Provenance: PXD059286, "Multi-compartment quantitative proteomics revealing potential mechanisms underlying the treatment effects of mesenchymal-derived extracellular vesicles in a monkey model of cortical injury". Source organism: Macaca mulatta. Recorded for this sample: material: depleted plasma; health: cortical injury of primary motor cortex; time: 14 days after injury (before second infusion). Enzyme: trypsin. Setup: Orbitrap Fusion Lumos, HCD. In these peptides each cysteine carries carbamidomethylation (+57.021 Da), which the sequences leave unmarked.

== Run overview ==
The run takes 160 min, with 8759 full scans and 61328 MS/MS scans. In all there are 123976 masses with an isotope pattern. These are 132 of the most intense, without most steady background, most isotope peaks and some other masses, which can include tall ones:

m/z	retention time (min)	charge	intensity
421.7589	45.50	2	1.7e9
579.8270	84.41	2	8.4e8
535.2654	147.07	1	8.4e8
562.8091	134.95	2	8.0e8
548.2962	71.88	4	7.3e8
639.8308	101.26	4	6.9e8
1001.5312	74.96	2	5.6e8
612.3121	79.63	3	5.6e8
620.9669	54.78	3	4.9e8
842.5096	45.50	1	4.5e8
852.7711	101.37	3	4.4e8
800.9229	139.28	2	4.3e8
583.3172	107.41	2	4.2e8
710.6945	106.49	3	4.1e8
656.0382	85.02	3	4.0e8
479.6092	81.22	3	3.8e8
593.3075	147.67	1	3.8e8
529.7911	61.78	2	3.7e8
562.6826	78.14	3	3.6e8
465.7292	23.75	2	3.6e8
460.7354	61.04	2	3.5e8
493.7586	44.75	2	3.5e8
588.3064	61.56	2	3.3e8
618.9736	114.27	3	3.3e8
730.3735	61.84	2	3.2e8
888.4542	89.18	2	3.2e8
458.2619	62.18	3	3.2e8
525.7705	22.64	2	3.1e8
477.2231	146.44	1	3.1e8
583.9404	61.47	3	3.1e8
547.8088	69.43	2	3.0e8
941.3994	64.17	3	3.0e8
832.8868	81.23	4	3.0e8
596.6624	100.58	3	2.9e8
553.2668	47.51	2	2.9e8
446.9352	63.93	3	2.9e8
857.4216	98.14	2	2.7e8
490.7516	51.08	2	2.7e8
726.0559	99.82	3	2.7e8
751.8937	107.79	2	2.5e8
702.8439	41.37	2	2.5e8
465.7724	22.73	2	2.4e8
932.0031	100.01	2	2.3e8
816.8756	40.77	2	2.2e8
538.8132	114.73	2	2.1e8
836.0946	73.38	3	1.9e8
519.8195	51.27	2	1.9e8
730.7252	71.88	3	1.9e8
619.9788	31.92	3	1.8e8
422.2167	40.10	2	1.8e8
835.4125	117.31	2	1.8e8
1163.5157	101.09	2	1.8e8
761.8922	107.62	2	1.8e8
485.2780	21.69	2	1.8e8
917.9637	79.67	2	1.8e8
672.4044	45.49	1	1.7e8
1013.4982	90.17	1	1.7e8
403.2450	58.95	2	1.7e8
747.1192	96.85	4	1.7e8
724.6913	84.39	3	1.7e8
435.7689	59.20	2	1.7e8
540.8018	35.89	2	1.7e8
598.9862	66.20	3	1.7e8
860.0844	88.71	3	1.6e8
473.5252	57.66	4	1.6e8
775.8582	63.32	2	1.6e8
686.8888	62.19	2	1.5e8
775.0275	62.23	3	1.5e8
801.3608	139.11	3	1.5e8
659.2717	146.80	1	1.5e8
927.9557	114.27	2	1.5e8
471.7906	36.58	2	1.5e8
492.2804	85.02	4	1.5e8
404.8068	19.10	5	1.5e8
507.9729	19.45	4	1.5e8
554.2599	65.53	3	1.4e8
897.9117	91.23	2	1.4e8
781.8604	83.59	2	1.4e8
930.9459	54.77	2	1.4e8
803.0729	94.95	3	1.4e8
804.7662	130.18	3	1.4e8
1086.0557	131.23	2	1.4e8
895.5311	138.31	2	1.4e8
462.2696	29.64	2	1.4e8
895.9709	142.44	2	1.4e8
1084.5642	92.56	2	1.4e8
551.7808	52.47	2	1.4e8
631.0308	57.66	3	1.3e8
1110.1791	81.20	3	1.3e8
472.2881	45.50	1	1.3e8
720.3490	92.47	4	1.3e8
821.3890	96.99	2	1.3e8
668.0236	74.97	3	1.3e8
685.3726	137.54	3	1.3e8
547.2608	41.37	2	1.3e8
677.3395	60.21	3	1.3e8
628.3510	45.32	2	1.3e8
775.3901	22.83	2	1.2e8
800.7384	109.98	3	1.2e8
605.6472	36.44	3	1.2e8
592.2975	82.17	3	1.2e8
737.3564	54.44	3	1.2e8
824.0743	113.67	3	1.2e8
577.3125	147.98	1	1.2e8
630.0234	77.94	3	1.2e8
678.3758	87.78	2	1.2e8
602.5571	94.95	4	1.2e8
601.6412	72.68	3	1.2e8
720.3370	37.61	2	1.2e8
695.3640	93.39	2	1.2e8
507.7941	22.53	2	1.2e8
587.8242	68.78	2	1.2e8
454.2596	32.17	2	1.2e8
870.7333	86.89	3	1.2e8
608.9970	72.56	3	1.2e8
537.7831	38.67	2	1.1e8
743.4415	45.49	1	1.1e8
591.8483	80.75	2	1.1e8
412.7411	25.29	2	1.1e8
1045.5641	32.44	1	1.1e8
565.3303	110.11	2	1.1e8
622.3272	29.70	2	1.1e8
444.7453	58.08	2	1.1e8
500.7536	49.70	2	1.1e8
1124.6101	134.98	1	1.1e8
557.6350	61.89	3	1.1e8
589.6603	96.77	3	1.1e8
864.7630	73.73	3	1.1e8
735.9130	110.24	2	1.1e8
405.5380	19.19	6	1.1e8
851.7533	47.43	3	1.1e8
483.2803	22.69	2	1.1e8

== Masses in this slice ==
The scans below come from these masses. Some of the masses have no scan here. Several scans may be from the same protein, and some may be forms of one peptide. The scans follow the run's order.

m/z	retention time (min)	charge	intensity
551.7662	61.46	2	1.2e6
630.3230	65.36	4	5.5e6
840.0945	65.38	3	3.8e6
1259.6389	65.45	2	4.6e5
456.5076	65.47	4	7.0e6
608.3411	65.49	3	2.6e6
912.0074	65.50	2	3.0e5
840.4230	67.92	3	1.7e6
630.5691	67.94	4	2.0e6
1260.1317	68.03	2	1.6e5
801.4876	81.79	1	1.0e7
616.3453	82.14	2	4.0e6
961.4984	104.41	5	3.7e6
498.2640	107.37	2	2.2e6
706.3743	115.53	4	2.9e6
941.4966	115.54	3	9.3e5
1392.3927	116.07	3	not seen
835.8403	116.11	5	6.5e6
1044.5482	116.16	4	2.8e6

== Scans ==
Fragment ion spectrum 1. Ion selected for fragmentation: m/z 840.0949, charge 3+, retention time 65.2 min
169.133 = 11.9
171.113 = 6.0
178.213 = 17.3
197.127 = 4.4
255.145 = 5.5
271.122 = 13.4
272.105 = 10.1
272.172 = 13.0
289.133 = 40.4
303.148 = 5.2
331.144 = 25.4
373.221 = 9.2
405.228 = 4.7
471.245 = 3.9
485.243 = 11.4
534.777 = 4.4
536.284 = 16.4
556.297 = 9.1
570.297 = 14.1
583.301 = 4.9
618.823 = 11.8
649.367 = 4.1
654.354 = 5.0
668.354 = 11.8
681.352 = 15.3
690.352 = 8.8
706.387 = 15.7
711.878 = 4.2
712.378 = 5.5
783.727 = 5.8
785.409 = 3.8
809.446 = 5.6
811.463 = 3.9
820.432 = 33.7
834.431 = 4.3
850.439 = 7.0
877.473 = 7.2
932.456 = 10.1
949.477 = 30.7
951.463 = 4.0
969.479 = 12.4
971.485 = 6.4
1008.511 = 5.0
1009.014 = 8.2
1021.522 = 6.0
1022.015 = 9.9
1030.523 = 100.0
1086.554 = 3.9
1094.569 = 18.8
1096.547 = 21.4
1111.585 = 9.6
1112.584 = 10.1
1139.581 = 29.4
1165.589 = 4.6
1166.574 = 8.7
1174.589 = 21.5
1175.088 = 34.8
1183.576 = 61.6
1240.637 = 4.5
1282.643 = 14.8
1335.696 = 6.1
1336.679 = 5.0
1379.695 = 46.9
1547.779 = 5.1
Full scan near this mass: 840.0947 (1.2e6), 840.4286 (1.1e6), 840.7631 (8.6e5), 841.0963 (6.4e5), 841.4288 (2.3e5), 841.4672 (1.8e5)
Candidate: AVCKPVRCPAPVSFENGIYTPR
Assignment confidence: almost certain
Fragment matches:
169.133 = 11.9 = internal PV-CO
171.113 = 6.0 = b2
178.213 = 17.3 = n/a
197.127 = 4.4 = internal PV
255.145 = 5.5 = y2-NH3
271.122 = 13.4 = n/a
272.105 = 10.1 = n/a
272.172 = 13.0 = y2
289.133 = 40.4 = internal CK
303.148 = 5.2 = a3
331.144 = 25.4 = b3
373.221 = 9.2 = y3
405.228 = 4.7 = n/a
471.245 = 3.9 = n/a
485.243 = 11.4 = n/a
534.777 = 4.4 = b9^2
536.284 = 16.4 = y4
556.297 = 9.1 = b5
570.297 = 14.1 = b10^2
583.301 = 4.9 = n/a
618.823 = 11.8 = b11^2
649.367 = 4.1 = y5
654.354 = 5.0 = n/a
668.354 = 11.8 = b12^2
681.352 = 15.3 = y12-H2O^2
690.352 = 8.8 = y12^2
706.387 = 15.7 = y6
711.878 = 4.2 = b13^2
712.378 = 5.5 = b13^2 13C
783.727 = 5.8 = n/a
785.409 = 3.8 = b14^2
809.446 = 5.6 = n/a
811.463 = 3.9 = b7
820.432 = 33.7 = y7
834.431 = 4.3 = p-NH3^3
850.439 = 7.0 = n/a
877.473 = 7.2 = n/a
932.456 = 10.1 = y16^2
949.477 = 30.7 = y8
951.463 = 4.0 = n/a
969.479 = 12.4 = n/a
971.485 = 6.4 = b8
1008.511 = 5.0 = n/a
1009.014 = 8.2 = n/a
1021.522 = 6.0 = y18-H2O^2
1022.015 = 9.9 = y18-NH3^2
1030.523 = 100.0 = y18^2
1086.554 = 3.9 = n/a
1094.569 = 18.8 = y19^2
1096.547 = 21.4 = y9
1111.585 = 9.6 = a10
1112.584 = 10.1 = a10 13C
1139.581 = 29.4 = b10
1165.589 = 4.6 = y20-H2O^2
1166.574 = 8.7 = n/a
1174.589 = 21.5 = y20^2
1175.088 = 34.8 = y20^2 13C
1183.576 = 61.6 = y10
1240.637 = 4.5 = n/a
1282.643 = 14.8 = y11
1335.696 = 6.1 = b12
1336.679 = 5.0 = n/a
1379.695 = 46.9 = y12
1547.779 = 5.1 = y14

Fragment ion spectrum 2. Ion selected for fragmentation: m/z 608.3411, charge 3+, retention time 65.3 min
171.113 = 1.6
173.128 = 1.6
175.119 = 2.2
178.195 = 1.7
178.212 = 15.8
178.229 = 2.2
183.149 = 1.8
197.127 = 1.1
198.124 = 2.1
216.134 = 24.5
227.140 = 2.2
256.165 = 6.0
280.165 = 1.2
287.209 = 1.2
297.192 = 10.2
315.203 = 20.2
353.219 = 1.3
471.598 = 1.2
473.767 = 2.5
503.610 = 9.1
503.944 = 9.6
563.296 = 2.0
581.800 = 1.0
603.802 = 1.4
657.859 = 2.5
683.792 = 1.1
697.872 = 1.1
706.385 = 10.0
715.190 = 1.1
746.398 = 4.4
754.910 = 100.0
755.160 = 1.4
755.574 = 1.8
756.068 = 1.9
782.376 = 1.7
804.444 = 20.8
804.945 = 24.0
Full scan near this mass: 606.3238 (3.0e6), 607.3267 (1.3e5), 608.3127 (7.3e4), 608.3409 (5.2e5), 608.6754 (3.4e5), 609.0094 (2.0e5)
Candidate: SKVPPPRDFHINLFR
Assignment confidence: highly likely
Fragment matches:
171.113 = 1.6 = n/a
173.128 = 1.6 = n/a
175.119 = 2.2 = y1
178.195 = 1.7 = n/a
178.212 = 15.8 = n/a
178.229 = 2.2 = n/a
183.149 = 1.8 = n/a
197.127 = 1.1 = internal VP
198.124 = 2.1 = b2-H2O
216.134 = 24.5 = b2
227.140 = 2.2 = n/a
256.165 = 6.0 = n/a
280.165 = 1.2 = n/a
287.209 = 1.2 = a3
297.192 = 10.2 = b3-H2O
315.203 = 20.2 = b3
353.219 = 1.3 = n/a
471.598 = 1.2 = n/a
473.767 = 2.5 = y7^2
503.610 = 9.1 = y12^3
503.944 = 9.6 = y12^3 13C
563.296 = 2.0 = internal PPPRD
581.800 = 1.0 = n/a
603.802 = 1.4 = n/a
657.859 = 2.5 = y10^2
683.792 = 1.1 = n/a
697.872 = 1.1 = y11-NH3^2
706.385 = 10.0 = y11^2
715.190 = 1.1 = n/a
746.398 = 4.4 = y12-NH3^2
754.910 = 100.0 = y12^2
755.160 = 1.4 = n/a
755.574 = 1.8 = n/a
756.068 = 1.9 = n/a
782.376 = 1.7 = n/a
804.444 = 20.8 = y13^2
804.945 = 24.0 = y13^2 13C

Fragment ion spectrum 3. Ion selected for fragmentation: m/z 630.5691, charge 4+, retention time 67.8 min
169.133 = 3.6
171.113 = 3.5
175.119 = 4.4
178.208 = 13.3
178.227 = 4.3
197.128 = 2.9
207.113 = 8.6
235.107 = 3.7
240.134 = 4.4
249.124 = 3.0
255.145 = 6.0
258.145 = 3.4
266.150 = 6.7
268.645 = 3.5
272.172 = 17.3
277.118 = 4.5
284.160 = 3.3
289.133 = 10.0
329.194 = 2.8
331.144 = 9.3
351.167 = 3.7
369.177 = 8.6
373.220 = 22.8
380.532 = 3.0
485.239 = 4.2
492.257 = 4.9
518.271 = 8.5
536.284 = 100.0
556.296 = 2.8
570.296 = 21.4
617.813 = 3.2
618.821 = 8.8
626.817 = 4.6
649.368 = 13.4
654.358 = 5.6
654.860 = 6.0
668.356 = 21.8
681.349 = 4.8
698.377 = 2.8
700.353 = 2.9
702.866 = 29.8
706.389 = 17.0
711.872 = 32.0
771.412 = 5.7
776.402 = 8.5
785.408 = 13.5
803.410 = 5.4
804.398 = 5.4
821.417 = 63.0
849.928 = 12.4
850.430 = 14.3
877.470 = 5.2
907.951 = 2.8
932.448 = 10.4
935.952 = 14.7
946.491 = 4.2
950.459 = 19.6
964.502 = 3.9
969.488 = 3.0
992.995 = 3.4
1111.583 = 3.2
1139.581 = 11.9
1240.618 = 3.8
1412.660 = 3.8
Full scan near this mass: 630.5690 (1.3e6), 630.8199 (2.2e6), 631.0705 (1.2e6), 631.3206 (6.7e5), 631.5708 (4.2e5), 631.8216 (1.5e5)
Against scan 1, the neutral mass is about 0.98 Da heavier. The peaks in common include scan 1's b12^2, b13^2, b14^2, y2, y3, y4, y5 and y6. Shifted by that mass: scan 1's y7 to 821.42, y8 to 950.46.
Candidate: AVCKPVRCPAPVSFEN[+0.9840]GIYTPR
Assignment confidence: almost certain
Fragment matches:
169.133 = 3.6 = internal PV-CO
171.113 = 3.5 = b2
175.119 = 4.4 = y1
178.208 = 13.3 = n/a
178.227 = 4.3 = n/a
197.128 = 2.9 = internal PV
207.113 = 8.6 = internal SF-CO
235.107 = 3.7 = internal SF
240.134 = 4.4 = n/a
249.124 = 3.0 = internal FE-CO
255.145 = 6.0 = y2-NH3
258.145 = 3.4 = n/a
266.150 = 6.7 = internal PAP
268.645 = 3.5 = y4^2
272.172 = 17.3 = y2
277.118 = 4.5 = internal FE
284.160 = 3.3 = internal PVS
289.133 = 10.0 = internal CK
329.194 = 2.8 = n/a
331.144 = 9.3 = b3
351.167 = 3.7 = n/a
369.177 = 8.6 = n/a
373.220 = 22.8 = y3
380.532 = 3.0 = b10^3
485.239 = 4.2 = n/a
492.257 = 4.9 = n/a
518.271 = 8.5 = y4-H2O
536.284 = 100.0 = y4
556.296 = 2.8 = b5
570.296 = 21.4 = b10^2
617.813 = 3.2 = n/a
618.821 = 8.8 = b11^2
626.817 = 4.6 = n/a
649.368 = 13.4 = y5
654.358 = 5.6 = n/a
654.860 = 6.0 = n/a
668.356 = 21.8 = b12^2
681.349 = 4.8 = internal PVRCPA
698.377 = 2.8 = n/a
700.353 = 2.9 = n/a
702.866 = 29.8 = b13-H2O^2
706.389 = 17.0 = y6
711.872 = 32.0 = b13^2
771.412 = 5.7 = n/a
776.402 = 8.5 = b14-H2O^2
785.408 = 13.5 = b14^2
803.410 = 5.4 = y7-H2O
804.398 = 5.4 = n/a
821.417 = 63.0 = y7
849.928 = 12.4 = b15^2
850.430 = 14.3 = b15^2 13C
877.470 = 5.2 = n/a
907.951 = 2.8 = n/a
932.448 = 10.4 = y8-H2O
935.952 = 14.7 = b17^2
946.491 = 4.2 = n/a
950.459 = 19.6 = y8
964.502 = 3.9 = n/a
969.488 = 3.0 = n/a
992.995 = 3.4 = n/a
1111.583 = 3.2 = a10
1139.581 = 11.9 = b10
1240.618 = 3.8 = n/a
1412.660 = 3.8 = n/a

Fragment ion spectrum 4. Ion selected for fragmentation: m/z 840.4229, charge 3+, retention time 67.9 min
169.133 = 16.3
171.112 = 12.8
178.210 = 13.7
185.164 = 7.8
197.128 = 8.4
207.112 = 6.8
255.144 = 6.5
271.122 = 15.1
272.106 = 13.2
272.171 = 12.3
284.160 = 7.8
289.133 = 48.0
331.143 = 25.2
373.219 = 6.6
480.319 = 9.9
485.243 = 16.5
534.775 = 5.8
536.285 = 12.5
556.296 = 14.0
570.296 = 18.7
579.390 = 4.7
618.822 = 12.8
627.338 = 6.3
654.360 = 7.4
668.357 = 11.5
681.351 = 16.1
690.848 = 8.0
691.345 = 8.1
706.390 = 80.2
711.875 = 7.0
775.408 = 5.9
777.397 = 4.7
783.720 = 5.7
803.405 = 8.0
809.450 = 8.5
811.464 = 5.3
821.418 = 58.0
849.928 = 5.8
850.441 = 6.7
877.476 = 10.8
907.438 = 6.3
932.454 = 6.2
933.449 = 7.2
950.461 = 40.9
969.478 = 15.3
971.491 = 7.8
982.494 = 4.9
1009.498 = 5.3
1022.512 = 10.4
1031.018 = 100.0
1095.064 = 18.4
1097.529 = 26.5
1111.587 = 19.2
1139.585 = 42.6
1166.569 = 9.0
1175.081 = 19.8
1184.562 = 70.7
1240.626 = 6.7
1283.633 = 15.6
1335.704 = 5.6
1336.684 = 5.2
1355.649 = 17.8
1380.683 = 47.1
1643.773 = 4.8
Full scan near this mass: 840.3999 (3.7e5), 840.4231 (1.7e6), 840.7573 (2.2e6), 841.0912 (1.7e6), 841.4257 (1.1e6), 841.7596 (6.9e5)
The same neutral mass as scan 3, at another charge and at about the same time. Shared peaks include scan 3's b13^2, b15^2, y2, y3, y4, y6, y7 and y8.
Candidate: AVCKPVRCPAPVSFEN[+0.9840]GIYTPR
Assignment confidence: almost certain
Fragment matches:
169.133 = 16.3 = internal PV-CO
171.112 = 12.8 = b2
178.210 = 13.7 = n/a
185.164 = 7.8 = n/a
197.128 = 8.4 = internal PV
207.112 = 6.8 = n/a
255.144 = 6.5 = y2-NH3
271.122 = 15.1 = n/a
272.106 = 13.2 = n/a
272.171 = 12.3 = y2
284.160 = 7.8 = internal PVS
289.133 = 48.0 = internal CK
331.143 = 25.2 = b3
373.219 = 6.6 = y3
480.319 = 9.9 = n/a
485.243 = 16.5 = n/a
534.775 = 5.8 = b9^2
536.285 = 12.5 = y4
556.296 = 14.0 = b5
570.296 = 18.7 = b10^2
579.390 = 4.7 = n/a
618.822 = 12.8 = b11^2
627.338 = 6.3 = n/a
654.360 = 7.4 = n/a
668.357 = 11.5 = b12^2
681.351 = 16.1 = internal PVRCPA
690.848 = 8.0 = y12^2
691.345 = 8.1 = y12^2 13C
706.390 = 80.2 = y6
711.875 = 7.0 = b13^2
775.408 = 5.9 = n/a
777.397 = 4.7 = n/a
783.720 = 5.7 = y20^3
803.405 = 8.0 = y7-H2O
809.450 = 8.5 = n/a
811.464 = 5.3 = b7
821.418 = 58.0 = y7
849.928 = 5.8 = b15^2
850.441 = 6.7 = n/a
877.476 = 10.8 = n/a
907.438 = 6.3 = b16^2
932.454 = 6.2 = y8-H2O
933.449 = 7.2 = y8-H2O 13C
950.461 = 40.9 = y8
969.478 = 15.3 = n/a
971.491 = 7.8 = b8
982.494 = 4.9 = y17^2
1009.498 = 5.3 = n/a
1022.512 = 10.4 = y18-NH3^2
1031.018 = 100.0 = y18^2
1095.064 = 18.4 = y19^2
1097.529 = 26.5 = y9
1111.587 = 19.2 = a10
1139.585 = 42.6 = b10
1166.569 = 9.0 = n/a
1175.081 = 19.8 = y20^2
1184.562 = 70.7 = y10
1240.626 = 6.7 = n/a
1283.633 = 15.6 = y11
1335.704 = 5.6 = b12
1336.684 = 5.2 = n/a
1355.649 = 17.8 = n/a
1380.683 = 47.1 = y12
1643.773 = 4.8 = n/a

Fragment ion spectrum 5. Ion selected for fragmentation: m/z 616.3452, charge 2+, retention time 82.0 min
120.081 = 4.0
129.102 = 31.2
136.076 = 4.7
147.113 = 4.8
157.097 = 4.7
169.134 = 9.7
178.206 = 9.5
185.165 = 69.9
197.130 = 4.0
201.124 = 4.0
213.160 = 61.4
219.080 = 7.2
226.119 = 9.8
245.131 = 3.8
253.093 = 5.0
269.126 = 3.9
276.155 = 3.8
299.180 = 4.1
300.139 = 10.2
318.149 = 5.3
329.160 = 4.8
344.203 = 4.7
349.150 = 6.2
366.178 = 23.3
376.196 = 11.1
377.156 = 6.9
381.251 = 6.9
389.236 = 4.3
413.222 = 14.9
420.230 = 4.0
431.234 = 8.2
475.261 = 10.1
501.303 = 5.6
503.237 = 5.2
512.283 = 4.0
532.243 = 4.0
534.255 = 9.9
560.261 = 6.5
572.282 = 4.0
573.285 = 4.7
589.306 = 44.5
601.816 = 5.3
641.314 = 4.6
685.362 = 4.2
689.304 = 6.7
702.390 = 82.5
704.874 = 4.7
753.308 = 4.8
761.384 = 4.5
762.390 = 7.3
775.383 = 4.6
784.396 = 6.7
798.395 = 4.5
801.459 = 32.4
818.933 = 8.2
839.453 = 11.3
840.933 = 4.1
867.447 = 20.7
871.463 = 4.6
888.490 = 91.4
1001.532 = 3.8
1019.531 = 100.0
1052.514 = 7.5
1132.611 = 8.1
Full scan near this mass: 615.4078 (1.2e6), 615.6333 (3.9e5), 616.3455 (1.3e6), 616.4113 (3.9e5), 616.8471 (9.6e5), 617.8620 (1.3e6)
Candidate: VLMSVLNVNSR
Assignment confidence: almost certain
Fragment matches:
120.081 = 4.0 = n/a
129.102 = 31.2 = n/a
136.076 = 4.7 = n/a
147.113 = 4.8 = n/a
157.097 = 4.7 = n/a
169.134 = 9.7 = n/a
178.206 = 9.5 = n/a
185.165 = 69.9 = a2
197.130 = 4.0 = n/a
201.124 = 4.0 = n/a
213.160 = 61.4 = b2
219.080 = 7.2 = internal MS
226.119 = 9.8 = n/a
245.131 = 3.8 = internal LM
253.093 = 5.0 = n/a
269.126 = 3.9 = n/a
276.155 = 3.8 = n/a
299.180 = 4.1 = n/a
300.139 = 10.2 = internal MSV-H2O
318.149 = 5.3 = internal MSV
329.160 = 4.8 = n/a
344.203 = 4.7 = b3
349.150 = 6.2 = n/a
366.178 = 23.3 = n/a
376.196 = 11.1 = y3
377.156 = 6.9 = n/a
381.251 = 6.9 = n/a
389.236 = 4.3 = n/a
413.222 = 14.9 = b4-H2O
420.230 = 4.0 = n/a
431.234 = 8.2 = b4
475.261 = 10.1 = y4
501.303 = 5.6 = n/a
503.237 = 5.2 = n/a
512.283 = 4.0 = n/a
532.243 = 4.0 = n/a
534.255 = 9.9 = n/a
560.261 = 6.5 = n/a
572.282 = 4.0 = y5-NH3
573.285 = 4.7 = n/a
589.306 = 44.5 = y5
601.816 = 5.3 = n/a
641.314 = 4.6 = n/a
685.362 = 4.2 = y6-NH3
689.304 = 6.7 = n/a
702.390 = 82.5 = y6
704.874 = 4.7 = n/a
753.308 = 4.8 = n/a
761.384 = 4.5 = n/a
762.390 = 7.3 = n/a
775.383 = 4.6 = n/a
784.396 = 6.7 = n/a
798.395 = 4.5 = n/a
801.459 = 32.4 = y7
818.933 = 8.2 = n/a
839.453 = 11.3 = n/a
840.933 = 4.1 = n/a
867.447 = 20.7 = n/a
871.463 = 4.6 = y8-NH3
888.490 = 91.4 = y8
1001.532 = 3.8 = n/a
1019.531 = 100.0 = y9
1052.514 = 7.5 = n/a
1132.611 = 8.1 = y10

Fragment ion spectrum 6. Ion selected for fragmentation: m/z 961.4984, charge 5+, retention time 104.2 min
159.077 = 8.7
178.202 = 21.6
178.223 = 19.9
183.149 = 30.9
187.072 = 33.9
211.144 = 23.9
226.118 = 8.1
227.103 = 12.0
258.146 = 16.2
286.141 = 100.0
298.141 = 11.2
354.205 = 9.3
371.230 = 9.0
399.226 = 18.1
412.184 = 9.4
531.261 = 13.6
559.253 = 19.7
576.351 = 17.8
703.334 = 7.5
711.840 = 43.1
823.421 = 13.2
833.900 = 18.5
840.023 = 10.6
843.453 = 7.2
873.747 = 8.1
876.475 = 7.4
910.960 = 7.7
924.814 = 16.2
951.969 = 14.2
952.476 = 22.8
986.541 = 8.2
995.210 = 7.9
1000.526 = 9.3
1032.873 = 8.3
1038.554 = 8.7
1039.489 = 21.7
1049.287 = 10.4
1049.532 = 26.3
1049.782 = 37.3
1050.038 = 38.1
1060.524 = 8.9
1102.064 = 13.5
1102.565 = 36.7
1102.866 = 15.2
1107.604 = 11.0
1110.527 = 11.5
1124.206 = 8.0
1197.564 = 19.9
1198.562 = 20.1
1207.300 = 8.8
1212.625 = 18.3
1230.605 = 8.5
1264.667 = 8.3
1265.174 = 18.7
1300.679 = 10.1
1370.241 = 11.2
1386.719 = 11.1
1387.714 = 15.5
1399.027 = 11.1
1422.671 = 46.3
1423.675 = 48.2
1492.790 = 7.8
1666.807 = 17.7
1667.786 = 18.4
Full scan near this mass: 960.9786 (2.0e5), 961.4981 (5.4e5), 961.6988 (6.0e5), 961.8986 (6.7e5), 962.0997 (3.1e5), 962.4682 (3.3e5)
Candidate: unknown

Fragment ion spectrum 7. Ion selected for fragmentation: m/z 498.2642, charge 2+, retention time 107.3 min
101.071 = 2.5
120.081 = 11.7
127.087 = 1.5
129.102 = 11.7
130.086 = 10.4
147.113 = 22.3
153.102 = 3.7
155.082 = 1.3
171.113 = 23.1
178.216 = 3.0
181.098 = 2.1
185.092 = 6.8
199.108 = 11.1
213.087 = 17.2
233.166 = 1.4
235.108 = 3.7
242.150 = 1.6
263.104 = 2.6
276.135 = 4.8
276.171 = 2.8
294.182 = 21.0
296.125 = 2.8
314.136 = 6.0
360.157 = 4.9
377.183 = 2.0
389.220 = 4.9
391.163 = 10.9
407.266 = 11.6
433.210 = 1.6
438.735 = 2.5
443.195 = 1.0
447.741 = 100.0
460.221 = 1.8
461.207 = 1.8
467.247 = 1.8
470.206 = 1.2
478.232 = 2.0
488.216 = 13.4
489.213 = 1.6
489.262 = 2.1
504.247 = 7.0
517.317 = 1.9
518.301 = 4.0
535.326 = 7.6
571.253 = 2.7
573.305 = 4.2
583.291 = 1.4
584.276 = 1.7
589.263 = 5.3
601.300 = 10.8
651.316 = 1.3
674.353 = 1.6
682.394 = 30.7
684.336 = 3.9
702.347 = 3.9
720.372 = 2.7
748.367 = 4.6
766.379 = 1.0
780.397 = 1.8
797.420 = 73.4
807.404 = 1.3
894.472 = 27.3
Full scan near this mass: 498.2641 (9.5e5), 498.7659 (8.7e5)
Candidate: TPDFQLFK
Assignment confidence: almost certain
Fragment matches:
101.071 = 2.5 = immonium Q
120.081 = 11.7 = immonium F
127.087 = 1.5 = n/a
129.102 = 11.7 = y1-H2O
130.086 = 10.4 = y1-NH3
147.113 = 22.3 = y1
153.102 = 3.7 = n/a
155.082 = 1.3 = n/a
171.113 = 23.1 = a2
178.216 = 3.0 = n/a
181.098 = 2.1 = b2-H2O
185.092 = 6.8 = internal PD-CO
199.108 = 11.1 = b2
213.087 = 17.2 = internal PD
233.166 = 1.4 = n/a
235.108 = 3.7 = internal DF-CO
242.150 = 1.6 = internal QL
263.104 = 2.6 = internal DF
276.135 = 4.8 = internal FQ
276.171 = 2.8 = y2-H2O
294.182 = 21.0 = y2
296.125 = 2.8 = b3-H2O
314.136 = 6.0 = b3
360.157 = 4.9 = internal PDF
377.183 = 2.0 = n/a
389.220 = 4.9 = internal FQL
391.163 = 10.9 = internal DFQ
407.266 = 11.6 = y3
433.210 = 1.6 = a4
438.735 = 2.5 = y7-H2O^2
443.195 = 1.0 = b4-H2O
447.741 = 100.0 = y7^2
460.221 = 1.8 = n/a
461.207 = 1.8 = b4
467.247 = 1.8 = n/a
470.206 = 1.2 = n/a
478.232 = 2.0 = n/a
488.216 = 13.4 = internal PDFQ
489.213 = 1.6 = n/a
489.262 = 2.1 = p-H2O^2
504.247 = 7.0 = internal DFQL
517.317 = 1.9 = y4-H2O
518.301 = 4.0 = y4-NH3
535.326 = 7.6 = y4
571.253 = 2.7 = b5-H2O
573.305 = 4.2 = n/a
583.291 = 1.4 = n/a
584.276 = 1.7 = n/a
589.263 = 5.3 = b5
601.300 = 10.8 = internal PDFQL
651.316 = 1.3 = n/a
674.353 = 1.6 = a6
682.394 = 30.7 = y5
684.336 = 3.9 = b6-H2O
702.347 = 3.9 = b6
720.372 = 2.7 = n/a
748.367 = 4.6 = internal PDFQLF
766.379 = 1.0 = n/a
780.397 = 1.8 = y6-NH3
797.420 = 73.4 = y6
807.404 = 1.3 = n/a
894.472 = 27.3 = y7

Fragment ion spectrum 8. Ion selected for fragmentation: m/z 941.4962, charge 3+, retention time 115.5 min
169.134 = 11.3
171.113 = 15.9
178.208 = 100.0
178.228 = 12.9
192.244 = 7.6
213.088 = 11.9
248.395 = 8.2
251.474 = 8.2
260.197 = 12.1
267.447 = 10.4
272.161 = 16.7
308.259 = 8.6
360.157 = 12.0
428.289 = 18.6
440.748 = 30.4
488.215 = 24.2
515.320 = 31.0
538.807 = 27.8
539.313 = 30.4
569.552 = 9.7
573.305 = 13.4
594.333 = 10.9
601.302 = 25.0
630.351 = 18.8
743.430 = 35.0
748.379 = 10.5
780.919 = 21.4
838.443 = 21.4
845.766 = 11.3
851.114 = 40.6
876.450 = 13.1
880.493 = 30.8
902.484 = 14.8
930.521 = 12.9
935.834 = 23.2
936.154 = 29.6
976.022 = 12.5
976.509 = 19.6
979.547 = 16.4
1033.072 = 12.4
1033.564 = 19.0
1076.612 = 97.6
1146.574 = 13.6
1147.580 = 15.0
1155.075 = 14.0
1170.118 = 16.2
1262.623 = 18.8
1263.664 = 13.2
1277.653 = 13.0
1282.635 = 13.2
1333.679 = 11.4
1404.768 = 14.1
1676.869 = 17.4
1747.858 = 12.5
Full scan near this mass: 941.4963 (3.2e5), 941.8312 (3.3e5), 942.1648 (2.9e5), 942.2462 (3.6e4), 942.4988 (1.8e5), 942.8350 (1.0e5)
Candidate: LGTPDFQLFKN[+0.9840]GVAQEPVHLDSPAIK
Assignment confidence: highly likely
Fragment matches:
169.134 = 11.3 = n/a
171.113 = 15.9 = b2
178.208 = 100.0 = n/a
178.228 = 12.9 = n/a
192.244 = 7.6 = n/a
213.088 = 11.9 = internal PD
248.395 = 8.2 = n/a
251.474 = 8.2 = n/a
260.197 = 12.1 = y2
267.447 = 10.4 = n/a
272.161 = 16.7 = b3
308.259 = 8.6 = n/a
360.157 = 12.0 = internal PDF
428.289 = 18.6 = y4
440.748 = 30.4 = y8^2
488.215 = 24.2 = internal PDFQ
515.320 = 31.0 = y5
538.807 = 27.8 = y10^2
539.313 = 30.4 = y10^2 13C
569.552 = 9.7 = n/a
573.305 = 13.4 = n/a
594.333 = 10.9 = y11-H2O^2
601.302 = 25.0 = internal PDFQL
630.351 = 18.8 = y6
743.430 = 35.0 = y7
748.379 = 10.5 = n/a
780.919 = 21.4 = y15^2
838.443 = 21.4 = y16^2
845.766 = 11.3 = n/a
851.114 = 40.6 = y23^3
876.450 = 13.1 = n/a
880.493 = 30.8 = y8
902.484 = 14.8 = y17^2
930.521 = 12.9 = n/a
935.834 = 23.2 = p-NH3^3
936.154 = 29.6 = n/a
976.022 = 12.5 = y18^2
976.509 = 19.6 = n/a
979.547 = 16.4 = y9
1033.072 = 12.4 = n/a
1033.564 = 19.0 = n/a
1076.612 = 97.6 = y10
1146.574 = 13.6 = n/a
1147.580 = 15.0 = n/a
1155.075 = 14.0 = n/a
1170.118 = 16.2 = y21^2
1262.623 = 18.8 = b11
1263.664 = 13.2 = n/a
1277.653 = 13.0 = n/a
1282.635 = 13.2 = n/a
1333.679 = 11.4 = n/a
1404.768 = 14.1 = y13
1676.869 = 17.4 = n/a
1747.858 = 12.5 = n/a

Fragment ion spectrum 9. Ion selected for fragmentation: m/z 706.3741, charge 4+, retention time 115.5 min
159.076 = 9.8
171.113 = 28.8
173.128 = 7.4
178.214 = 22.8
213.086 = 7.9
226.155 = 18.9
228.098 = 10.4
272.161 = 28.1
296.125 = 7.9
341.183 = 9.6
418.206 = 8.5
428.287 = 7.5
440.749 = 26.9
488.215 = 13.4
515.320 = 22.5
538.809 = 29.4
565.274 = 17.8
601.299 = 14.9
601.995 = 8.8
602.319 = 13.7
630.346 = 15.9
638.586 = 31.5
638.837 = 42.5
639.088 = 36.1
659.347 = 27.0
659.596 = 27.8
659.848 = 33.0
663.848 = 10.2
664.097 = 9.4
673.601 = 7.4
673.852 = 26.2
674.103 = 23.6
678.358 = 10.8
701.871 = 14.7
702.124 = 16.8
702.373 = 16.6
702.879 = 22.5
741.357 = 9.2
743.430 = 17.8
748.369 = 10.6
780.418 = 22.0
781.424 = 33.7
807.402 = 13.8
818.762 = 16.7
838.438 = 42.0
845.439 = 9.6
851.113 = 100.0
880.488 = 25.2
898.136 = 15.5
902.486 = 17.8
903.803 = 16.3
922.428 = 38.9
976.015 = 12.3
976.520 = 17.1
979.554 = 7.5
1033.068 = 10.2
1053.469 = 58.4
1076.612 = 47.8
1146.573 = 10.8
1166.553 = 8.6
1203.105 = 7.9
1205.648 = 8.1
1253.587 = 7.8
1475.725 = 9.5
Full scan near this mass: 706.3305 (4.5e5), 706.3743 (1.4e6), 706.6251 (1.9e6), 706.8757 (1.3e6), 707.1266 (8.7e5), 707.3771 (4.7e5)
The same neutral mass as scan 8, at another charge and at about the same time. Recurring here: scan 8's y8^2, y9, y10, y10^2, y16^2, y17^2, y18^2 and y23^3.
Candidate: LGTPDFQLFKN[+0.9840]GVAQEPVHLDSPAIK
Assignment confidence: more likely than not
Fragment matches:
159.076 = 9.8 = internal GT
171.113 = 28.8 = b2
173.128 = 7.4 = n/a
178.214 = 22.8 = n/a
213.086 = 7.9 = internal PD
226.155 = 18.9 = n/a
228.098 = 10.4 = n/a
272.161 = 28.1 = b3
296.125 = 7.9 = n/a
341.183 = 9.6 = n/a
418.206 = 8.5 = n/a
428.287 = 7.5 = y4
440.749 = 26.9 = y8^2
488.215 = 13.4 = internal PDFQ
515.320 = 22.5 = y5
538.809 = 29.4 = y10^2
565.274 = 17.8 = n/a
601.299 = 14.9 = internal PDFQL
601.995 = 8.8 = y17^3
602.319 = 13.7 = n/a
630.346 = 15.9 = y6
638.586 = 31.5 = y23^4
638.837 = 42.5 = y23^4 13C
639.088 = 36.1 = y23^4 13C2
659.347 = 27.0 = n/a
659.596 = 27.8 = n/a
659.848 = 33.0 = n/a
663.848 = 10.2 = y24^4
664.097 = 9.4 = y24^4 13C
673.601 = 7.4 = n/a
673.852 = 26.2 = n/a
674.103 = 23.6 = n/a
678.358 = 10.8 = n/a
701.871 = 14.7 = p-H2O^4
702.124 = 16.8 = p-NH3^4
702.373 = 16.6 = p-NH3^4 13C
702.879 = 22.5 = y13^2
741.357 = 9.2 = b7-H2O
743.430 = 17.8 = y7
748.369 = 10.6 = internal PDFQLF
780.418 = 22.0 = y21^3
781.424 = 33.7 = n/a
807.402 = 13.8 = n/a
818.762 = 16.7 = y22^3
838.438 = 42.0 = y16^2
845.439 = 9.6 = n/a
851.113 = 100.0 = y23^3
880.488 = 25.2 = y8
898.136 = 15.5 = n/a
902.486 = 17.8 = y17^2
903.803 = 16.3 = y25^3
922.428 = 38.9 = n/a
976.015 = 12.3 = y18^2
976.520 = 17.1 = y18^2 13C
979.554 = 7.5 = y9
1033.068 = 10.2 = n/a
1053.469 = 58.4 = n/a
1076.612 = 47.8 = y10
1146.573 = 10.8 = n/a
1166.553 = 8.6 = n/a
1203.105 = 7.9 = n/a
1205.648 = 8.1 = y11
1253.587 = 7.8 = n/a
1475.725 = 9.5 = n/a

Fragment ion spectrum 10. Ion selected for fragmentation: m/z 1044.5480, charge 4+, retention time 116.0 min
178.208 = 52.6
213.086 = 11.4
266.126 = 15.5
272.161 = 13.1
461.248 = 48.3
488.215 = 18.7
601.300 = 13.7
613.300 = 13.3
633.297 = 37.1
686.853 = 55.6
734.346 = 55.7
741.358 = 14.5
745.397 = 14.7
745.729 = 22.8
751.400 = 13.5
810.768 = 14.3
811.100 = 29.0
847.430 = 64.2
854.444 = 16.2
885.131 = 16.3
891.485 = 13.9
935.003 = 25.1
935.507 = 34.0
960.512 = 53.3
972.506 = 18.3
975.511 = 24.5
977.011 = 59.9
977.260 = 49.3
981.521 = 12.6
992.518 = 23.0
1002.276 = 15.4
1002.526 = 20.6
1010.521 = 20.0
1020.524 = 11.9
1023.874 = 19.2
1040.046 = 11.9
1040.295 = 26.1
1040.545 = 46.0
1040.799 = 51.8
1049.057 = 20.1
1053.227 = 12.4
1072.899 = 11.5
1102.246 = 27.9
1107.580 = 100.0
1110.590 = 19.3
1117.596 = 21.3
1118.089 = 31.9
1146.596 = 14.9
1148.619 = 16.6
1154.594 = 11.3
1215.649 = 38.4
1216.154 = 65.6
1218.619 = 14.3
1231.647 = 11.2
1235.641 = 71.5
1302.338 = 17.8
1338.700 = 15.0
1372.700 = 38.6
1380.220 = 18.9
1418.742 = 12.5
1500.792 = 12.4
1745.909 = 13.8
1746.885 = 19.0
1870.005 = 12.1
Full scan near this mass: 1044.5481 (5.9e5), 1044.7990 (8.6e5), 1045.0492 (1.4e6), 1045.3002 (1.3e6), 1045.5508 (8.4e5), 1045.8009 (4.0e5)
Candidate: LGTPDFQLFKNGVAQEPVHLDSPAIKHQFLLTGDTQGR
Assignment confidence: highly likely
Fragment matches:
178.208 = 52.6 = n/a
213.086 = 11.4 = internal PD
266.126 = 15.5 = internal HQ
272.161 = 13.1 = b3
461.248 = 48.3 = y4
488.215 = 18.7 = internal PDFQ
601.300 = 13.7 = internal PDFQL
613.300 = 13.3 = b6-H2O
633.297 = 37.1 = y6
686.853 = 55.6 = y12^2
734.346 = 55.7 = y7
741.358 = 14.5 = b7-H2O
745.397 = 14.7 = y20^3
745.729 = 22.8 = y20^3 13C
751.400 = 13.5 = n/a
810.768 = 14.3 = y22^3
811.100 = 29.0 = y22^3 13C
847.430 = 64.2 = y8
854.444 = 16.2 = b8-H2O
885.131 = 16.3 = n/a
891.485 = 13.9 = y16^2
935.003 = 25.1 = y17^2
935.507 = 34.0 = y17^2 13C
960.512 = 53.3 = y9
972.506 = 18.3 = n/a
975.511 = 24.5 = n/a
977.011 = 59.9 = n/a
977.260 = 49.3 = n/a
981.521 = 12.6 = n/a
992.518 = 23.0 = y18^2
1002.276 = 15.4 = n/a
1002.526 = 20.6 = n/a
1010.521 = 20.0 = n/a
1020.524 = 11.9 = n/a
1023.874 = 19.2 = n/a
1040.046 = 11.9 = b19^2
1040.295 = 26.1 = p-NH3^4
1040.545 = 46.0 = y19-NH3^2
1040.799 = 51.8 = n/a
1049.057 = 20.1 = y19^2
1053.227 = 12.4 = n/a
1072.899 = 11.5 = n/a
1102.246 = 27.9 = n/a
1107.580 = 100.0 = y10
1110.590 = 19.3 = n/a
1117.596 = 21.3 = y20^2
1118.089 = 31.9 = y20^2 13C
1146.596 = 14.9 = n/a
1148.619 = 16.6 = n/a
1154.594 = 11.3 = n/a
1215.649 = 38.4 = y22^2
1216.154 = 65.6 = y22^2 13C
1218.619 = 14.3 = y11-NH3
1231.647 = 11.2 = n/a
1235.641 = 71.5 = y11
1302.338 = 17.8 = n/a
1338.700 = 15.0 = n/a
1372.700 = 38.6 = y12
1380.220 = 18.9 = n/a
1418.742 = 12.5 = n/a
1500.792 = 12.4 = y13
1745.909 = 13.8 = n/a
1746.885 = 19.0 = n/a
1870.005 = 12.1 = n/a

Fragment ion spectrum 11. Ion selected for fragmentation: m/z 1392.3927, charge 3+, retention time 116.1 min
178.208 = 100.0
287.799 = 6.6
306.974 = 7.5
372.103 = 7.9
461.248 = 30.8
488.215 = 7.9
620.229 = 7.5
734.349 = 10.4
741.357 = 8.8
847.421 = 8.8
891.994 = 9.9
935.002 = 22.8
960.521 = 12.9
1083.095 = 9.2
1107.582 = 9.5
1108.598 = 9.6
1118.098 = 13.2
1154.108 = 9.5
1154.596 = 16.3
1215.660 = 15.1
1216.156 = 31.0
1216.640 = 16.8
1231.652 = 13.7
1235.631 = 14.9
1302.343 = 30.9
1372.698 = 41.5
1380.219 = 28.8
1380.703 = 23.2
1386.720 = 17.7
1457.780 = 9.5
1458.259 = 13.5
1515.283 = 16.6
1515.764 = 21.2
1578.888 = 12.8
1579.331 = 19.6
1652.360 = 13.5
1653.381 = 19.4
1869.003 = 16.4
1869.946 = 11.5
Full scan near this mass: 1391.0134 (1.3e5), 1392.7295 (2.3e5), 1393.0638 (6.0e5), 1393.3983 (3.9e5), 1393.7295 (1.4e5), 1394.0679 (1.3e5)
The same neutral mass as scan 10, at another charge and at about the same time. Shared peaks include scan 10's y7, y8, y9, y10, y11, y12, y17^2 and y22^2.
Candidate: LGTPDFQLFKNGVAQEPVHLDSPAIKHQFLLTGDTQGR
Assignment confidence: highly likely
Fragment matches:
178.208 = 100.0 = n/a
287.799 = 6.6 = n/a
306.974 = 7.5 = n/a
372.103 = 7.9 = n/a
461.248 = 30.8 = y4
488.215 = 7.9 = internal PDFQ
620.229 = 7.5 = n/a
734.349 = 10.4 = y7
741.357 = 8.8 = b7-H2O
847.421 = 8.8 = y8
891.994 = 9.9 = n/a
935.002 = 22.8 = y17^2
960.521 = 12.9 = y9
1083.095 = 9.2 = n/a
1107.582 = 9.5 = y10
1108.598 = 9.6 = y20-H2O^2
1118.098 = 13.2 = n/a
1154.108 = 9.5 = b21^2
1154.596 = 16.3 = n/a
1215.660 = 15.1 = y22^2
1216.156 = 31.0 = y22^2 13C
1216.640 = 16.8 = n/a
1231.652 = 13.7 = n/a
1235.631 = 14.9 = y11
1302.343 = 30.9 = n/a
1372.698 = 41.5 = y12
1380.219 = 28.8 = n/a
1380.703 = 23.2 = n/a
1386.720 = 17.7 = p-NH3^3
1457.780 = 9.5 = y27^2
1458.259 = 13.5 = n/a
1515.283 = 16.6 = n/a
1515.764 = 21.2 = n/a
1578.888 = 12.8 = n/a
1579.331 = 19.6 = n/a
1652.360 = 13.5 = y30^2
1653.381 = 19.4 = n/a
1869.003 = 16.4 = y17
1869.946 = 11.5 = n/a

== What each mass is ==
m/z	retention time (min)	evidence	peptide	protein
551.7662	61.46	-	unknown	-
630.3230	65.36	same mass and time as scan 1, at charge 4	AVCKPVRCPAPVSFENGIYTPR	Complement C2 (A0A8J8XKY4)
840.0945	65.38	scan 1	AVCKPVRCPAPVSFENGIYTPR	Complement C2 (A0A8J8XKY4)
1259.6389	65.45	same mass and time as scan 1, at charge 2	AVCKPVRCPAPVSFENGIYTPR	Complement C2 (A0A8J8XKY4)
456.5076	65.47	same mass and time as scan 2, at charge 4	SKVPPPRDFHINLFR	Complement C2 (A0A8J8XKY4)
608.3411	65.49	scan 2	SKVPPPRDFHINLFR	Complement C2 (A0A8J8XKY4)
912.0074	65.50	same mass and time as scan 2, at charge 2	SKVPPPRDFHINLFR	Complement C2 (A0A8J8XKY4)
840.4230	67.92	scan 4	AVCKPVRCPAPVSFEN[+0.9840]GIYTPR	Complement C2 (A0A8J8XKY4)
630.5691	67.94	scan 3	AVCKPVRCPAPVSFEN[+0.9840]GIYTPR	Complement C2 (A0A8J8XKY4)
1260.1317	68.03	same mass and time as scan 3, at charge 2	AVCKPVRCPAPVSFEN[+0.9840]GIYTPR	Complement C2 (A0A8J8XKY4)
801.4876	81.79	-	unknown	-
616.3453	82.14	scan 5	VLMSVLNVNSR	Complement C2 (A0A8J8XKY4)
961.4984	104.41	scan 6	unknown	-
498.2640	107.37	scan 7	TPDFQLFK	A1BG
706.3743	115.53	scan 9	LGTPDFQLFKN[+0.9840]GVAQEPVHLDSPAIK (uncertain)	A1BG, if the peptide is right
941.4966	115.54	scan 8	LGTPDFQLFKN[+0.9840]GVAQEPVHLDSPAIK	A1BG
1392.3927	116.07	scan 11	LGTPDFQLFKNGVAQEPVHLDSPAIKHQFLLTGDTQGR	A1BG
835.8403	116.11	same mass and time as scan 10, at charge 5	LGTPDFQLFKNGVAQEPVHLDSPAIKHQFLLTGDTQGR	A1BG
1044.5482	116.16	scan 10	LGTPDFQLFKNGVAQEPVHLDSPAIKHQFLLTGDTQGR	A1BG

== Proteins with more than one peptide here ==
- Scans 1, 2, 3, 4 and 5: 3 peptides of Complement C2 (EGK_14737, A0A8J8XKY4). These scans cover residues 82-103, 304-314 and 720-734 of its 752 residues.
- Scans 7, 8, 10 and 11: 3 peptides of Alpha-1-B glycoprotein (A1BG, F7FJQ0). These scans cover residues 101-138 of its 549 residues. Scan 9 may belong here too.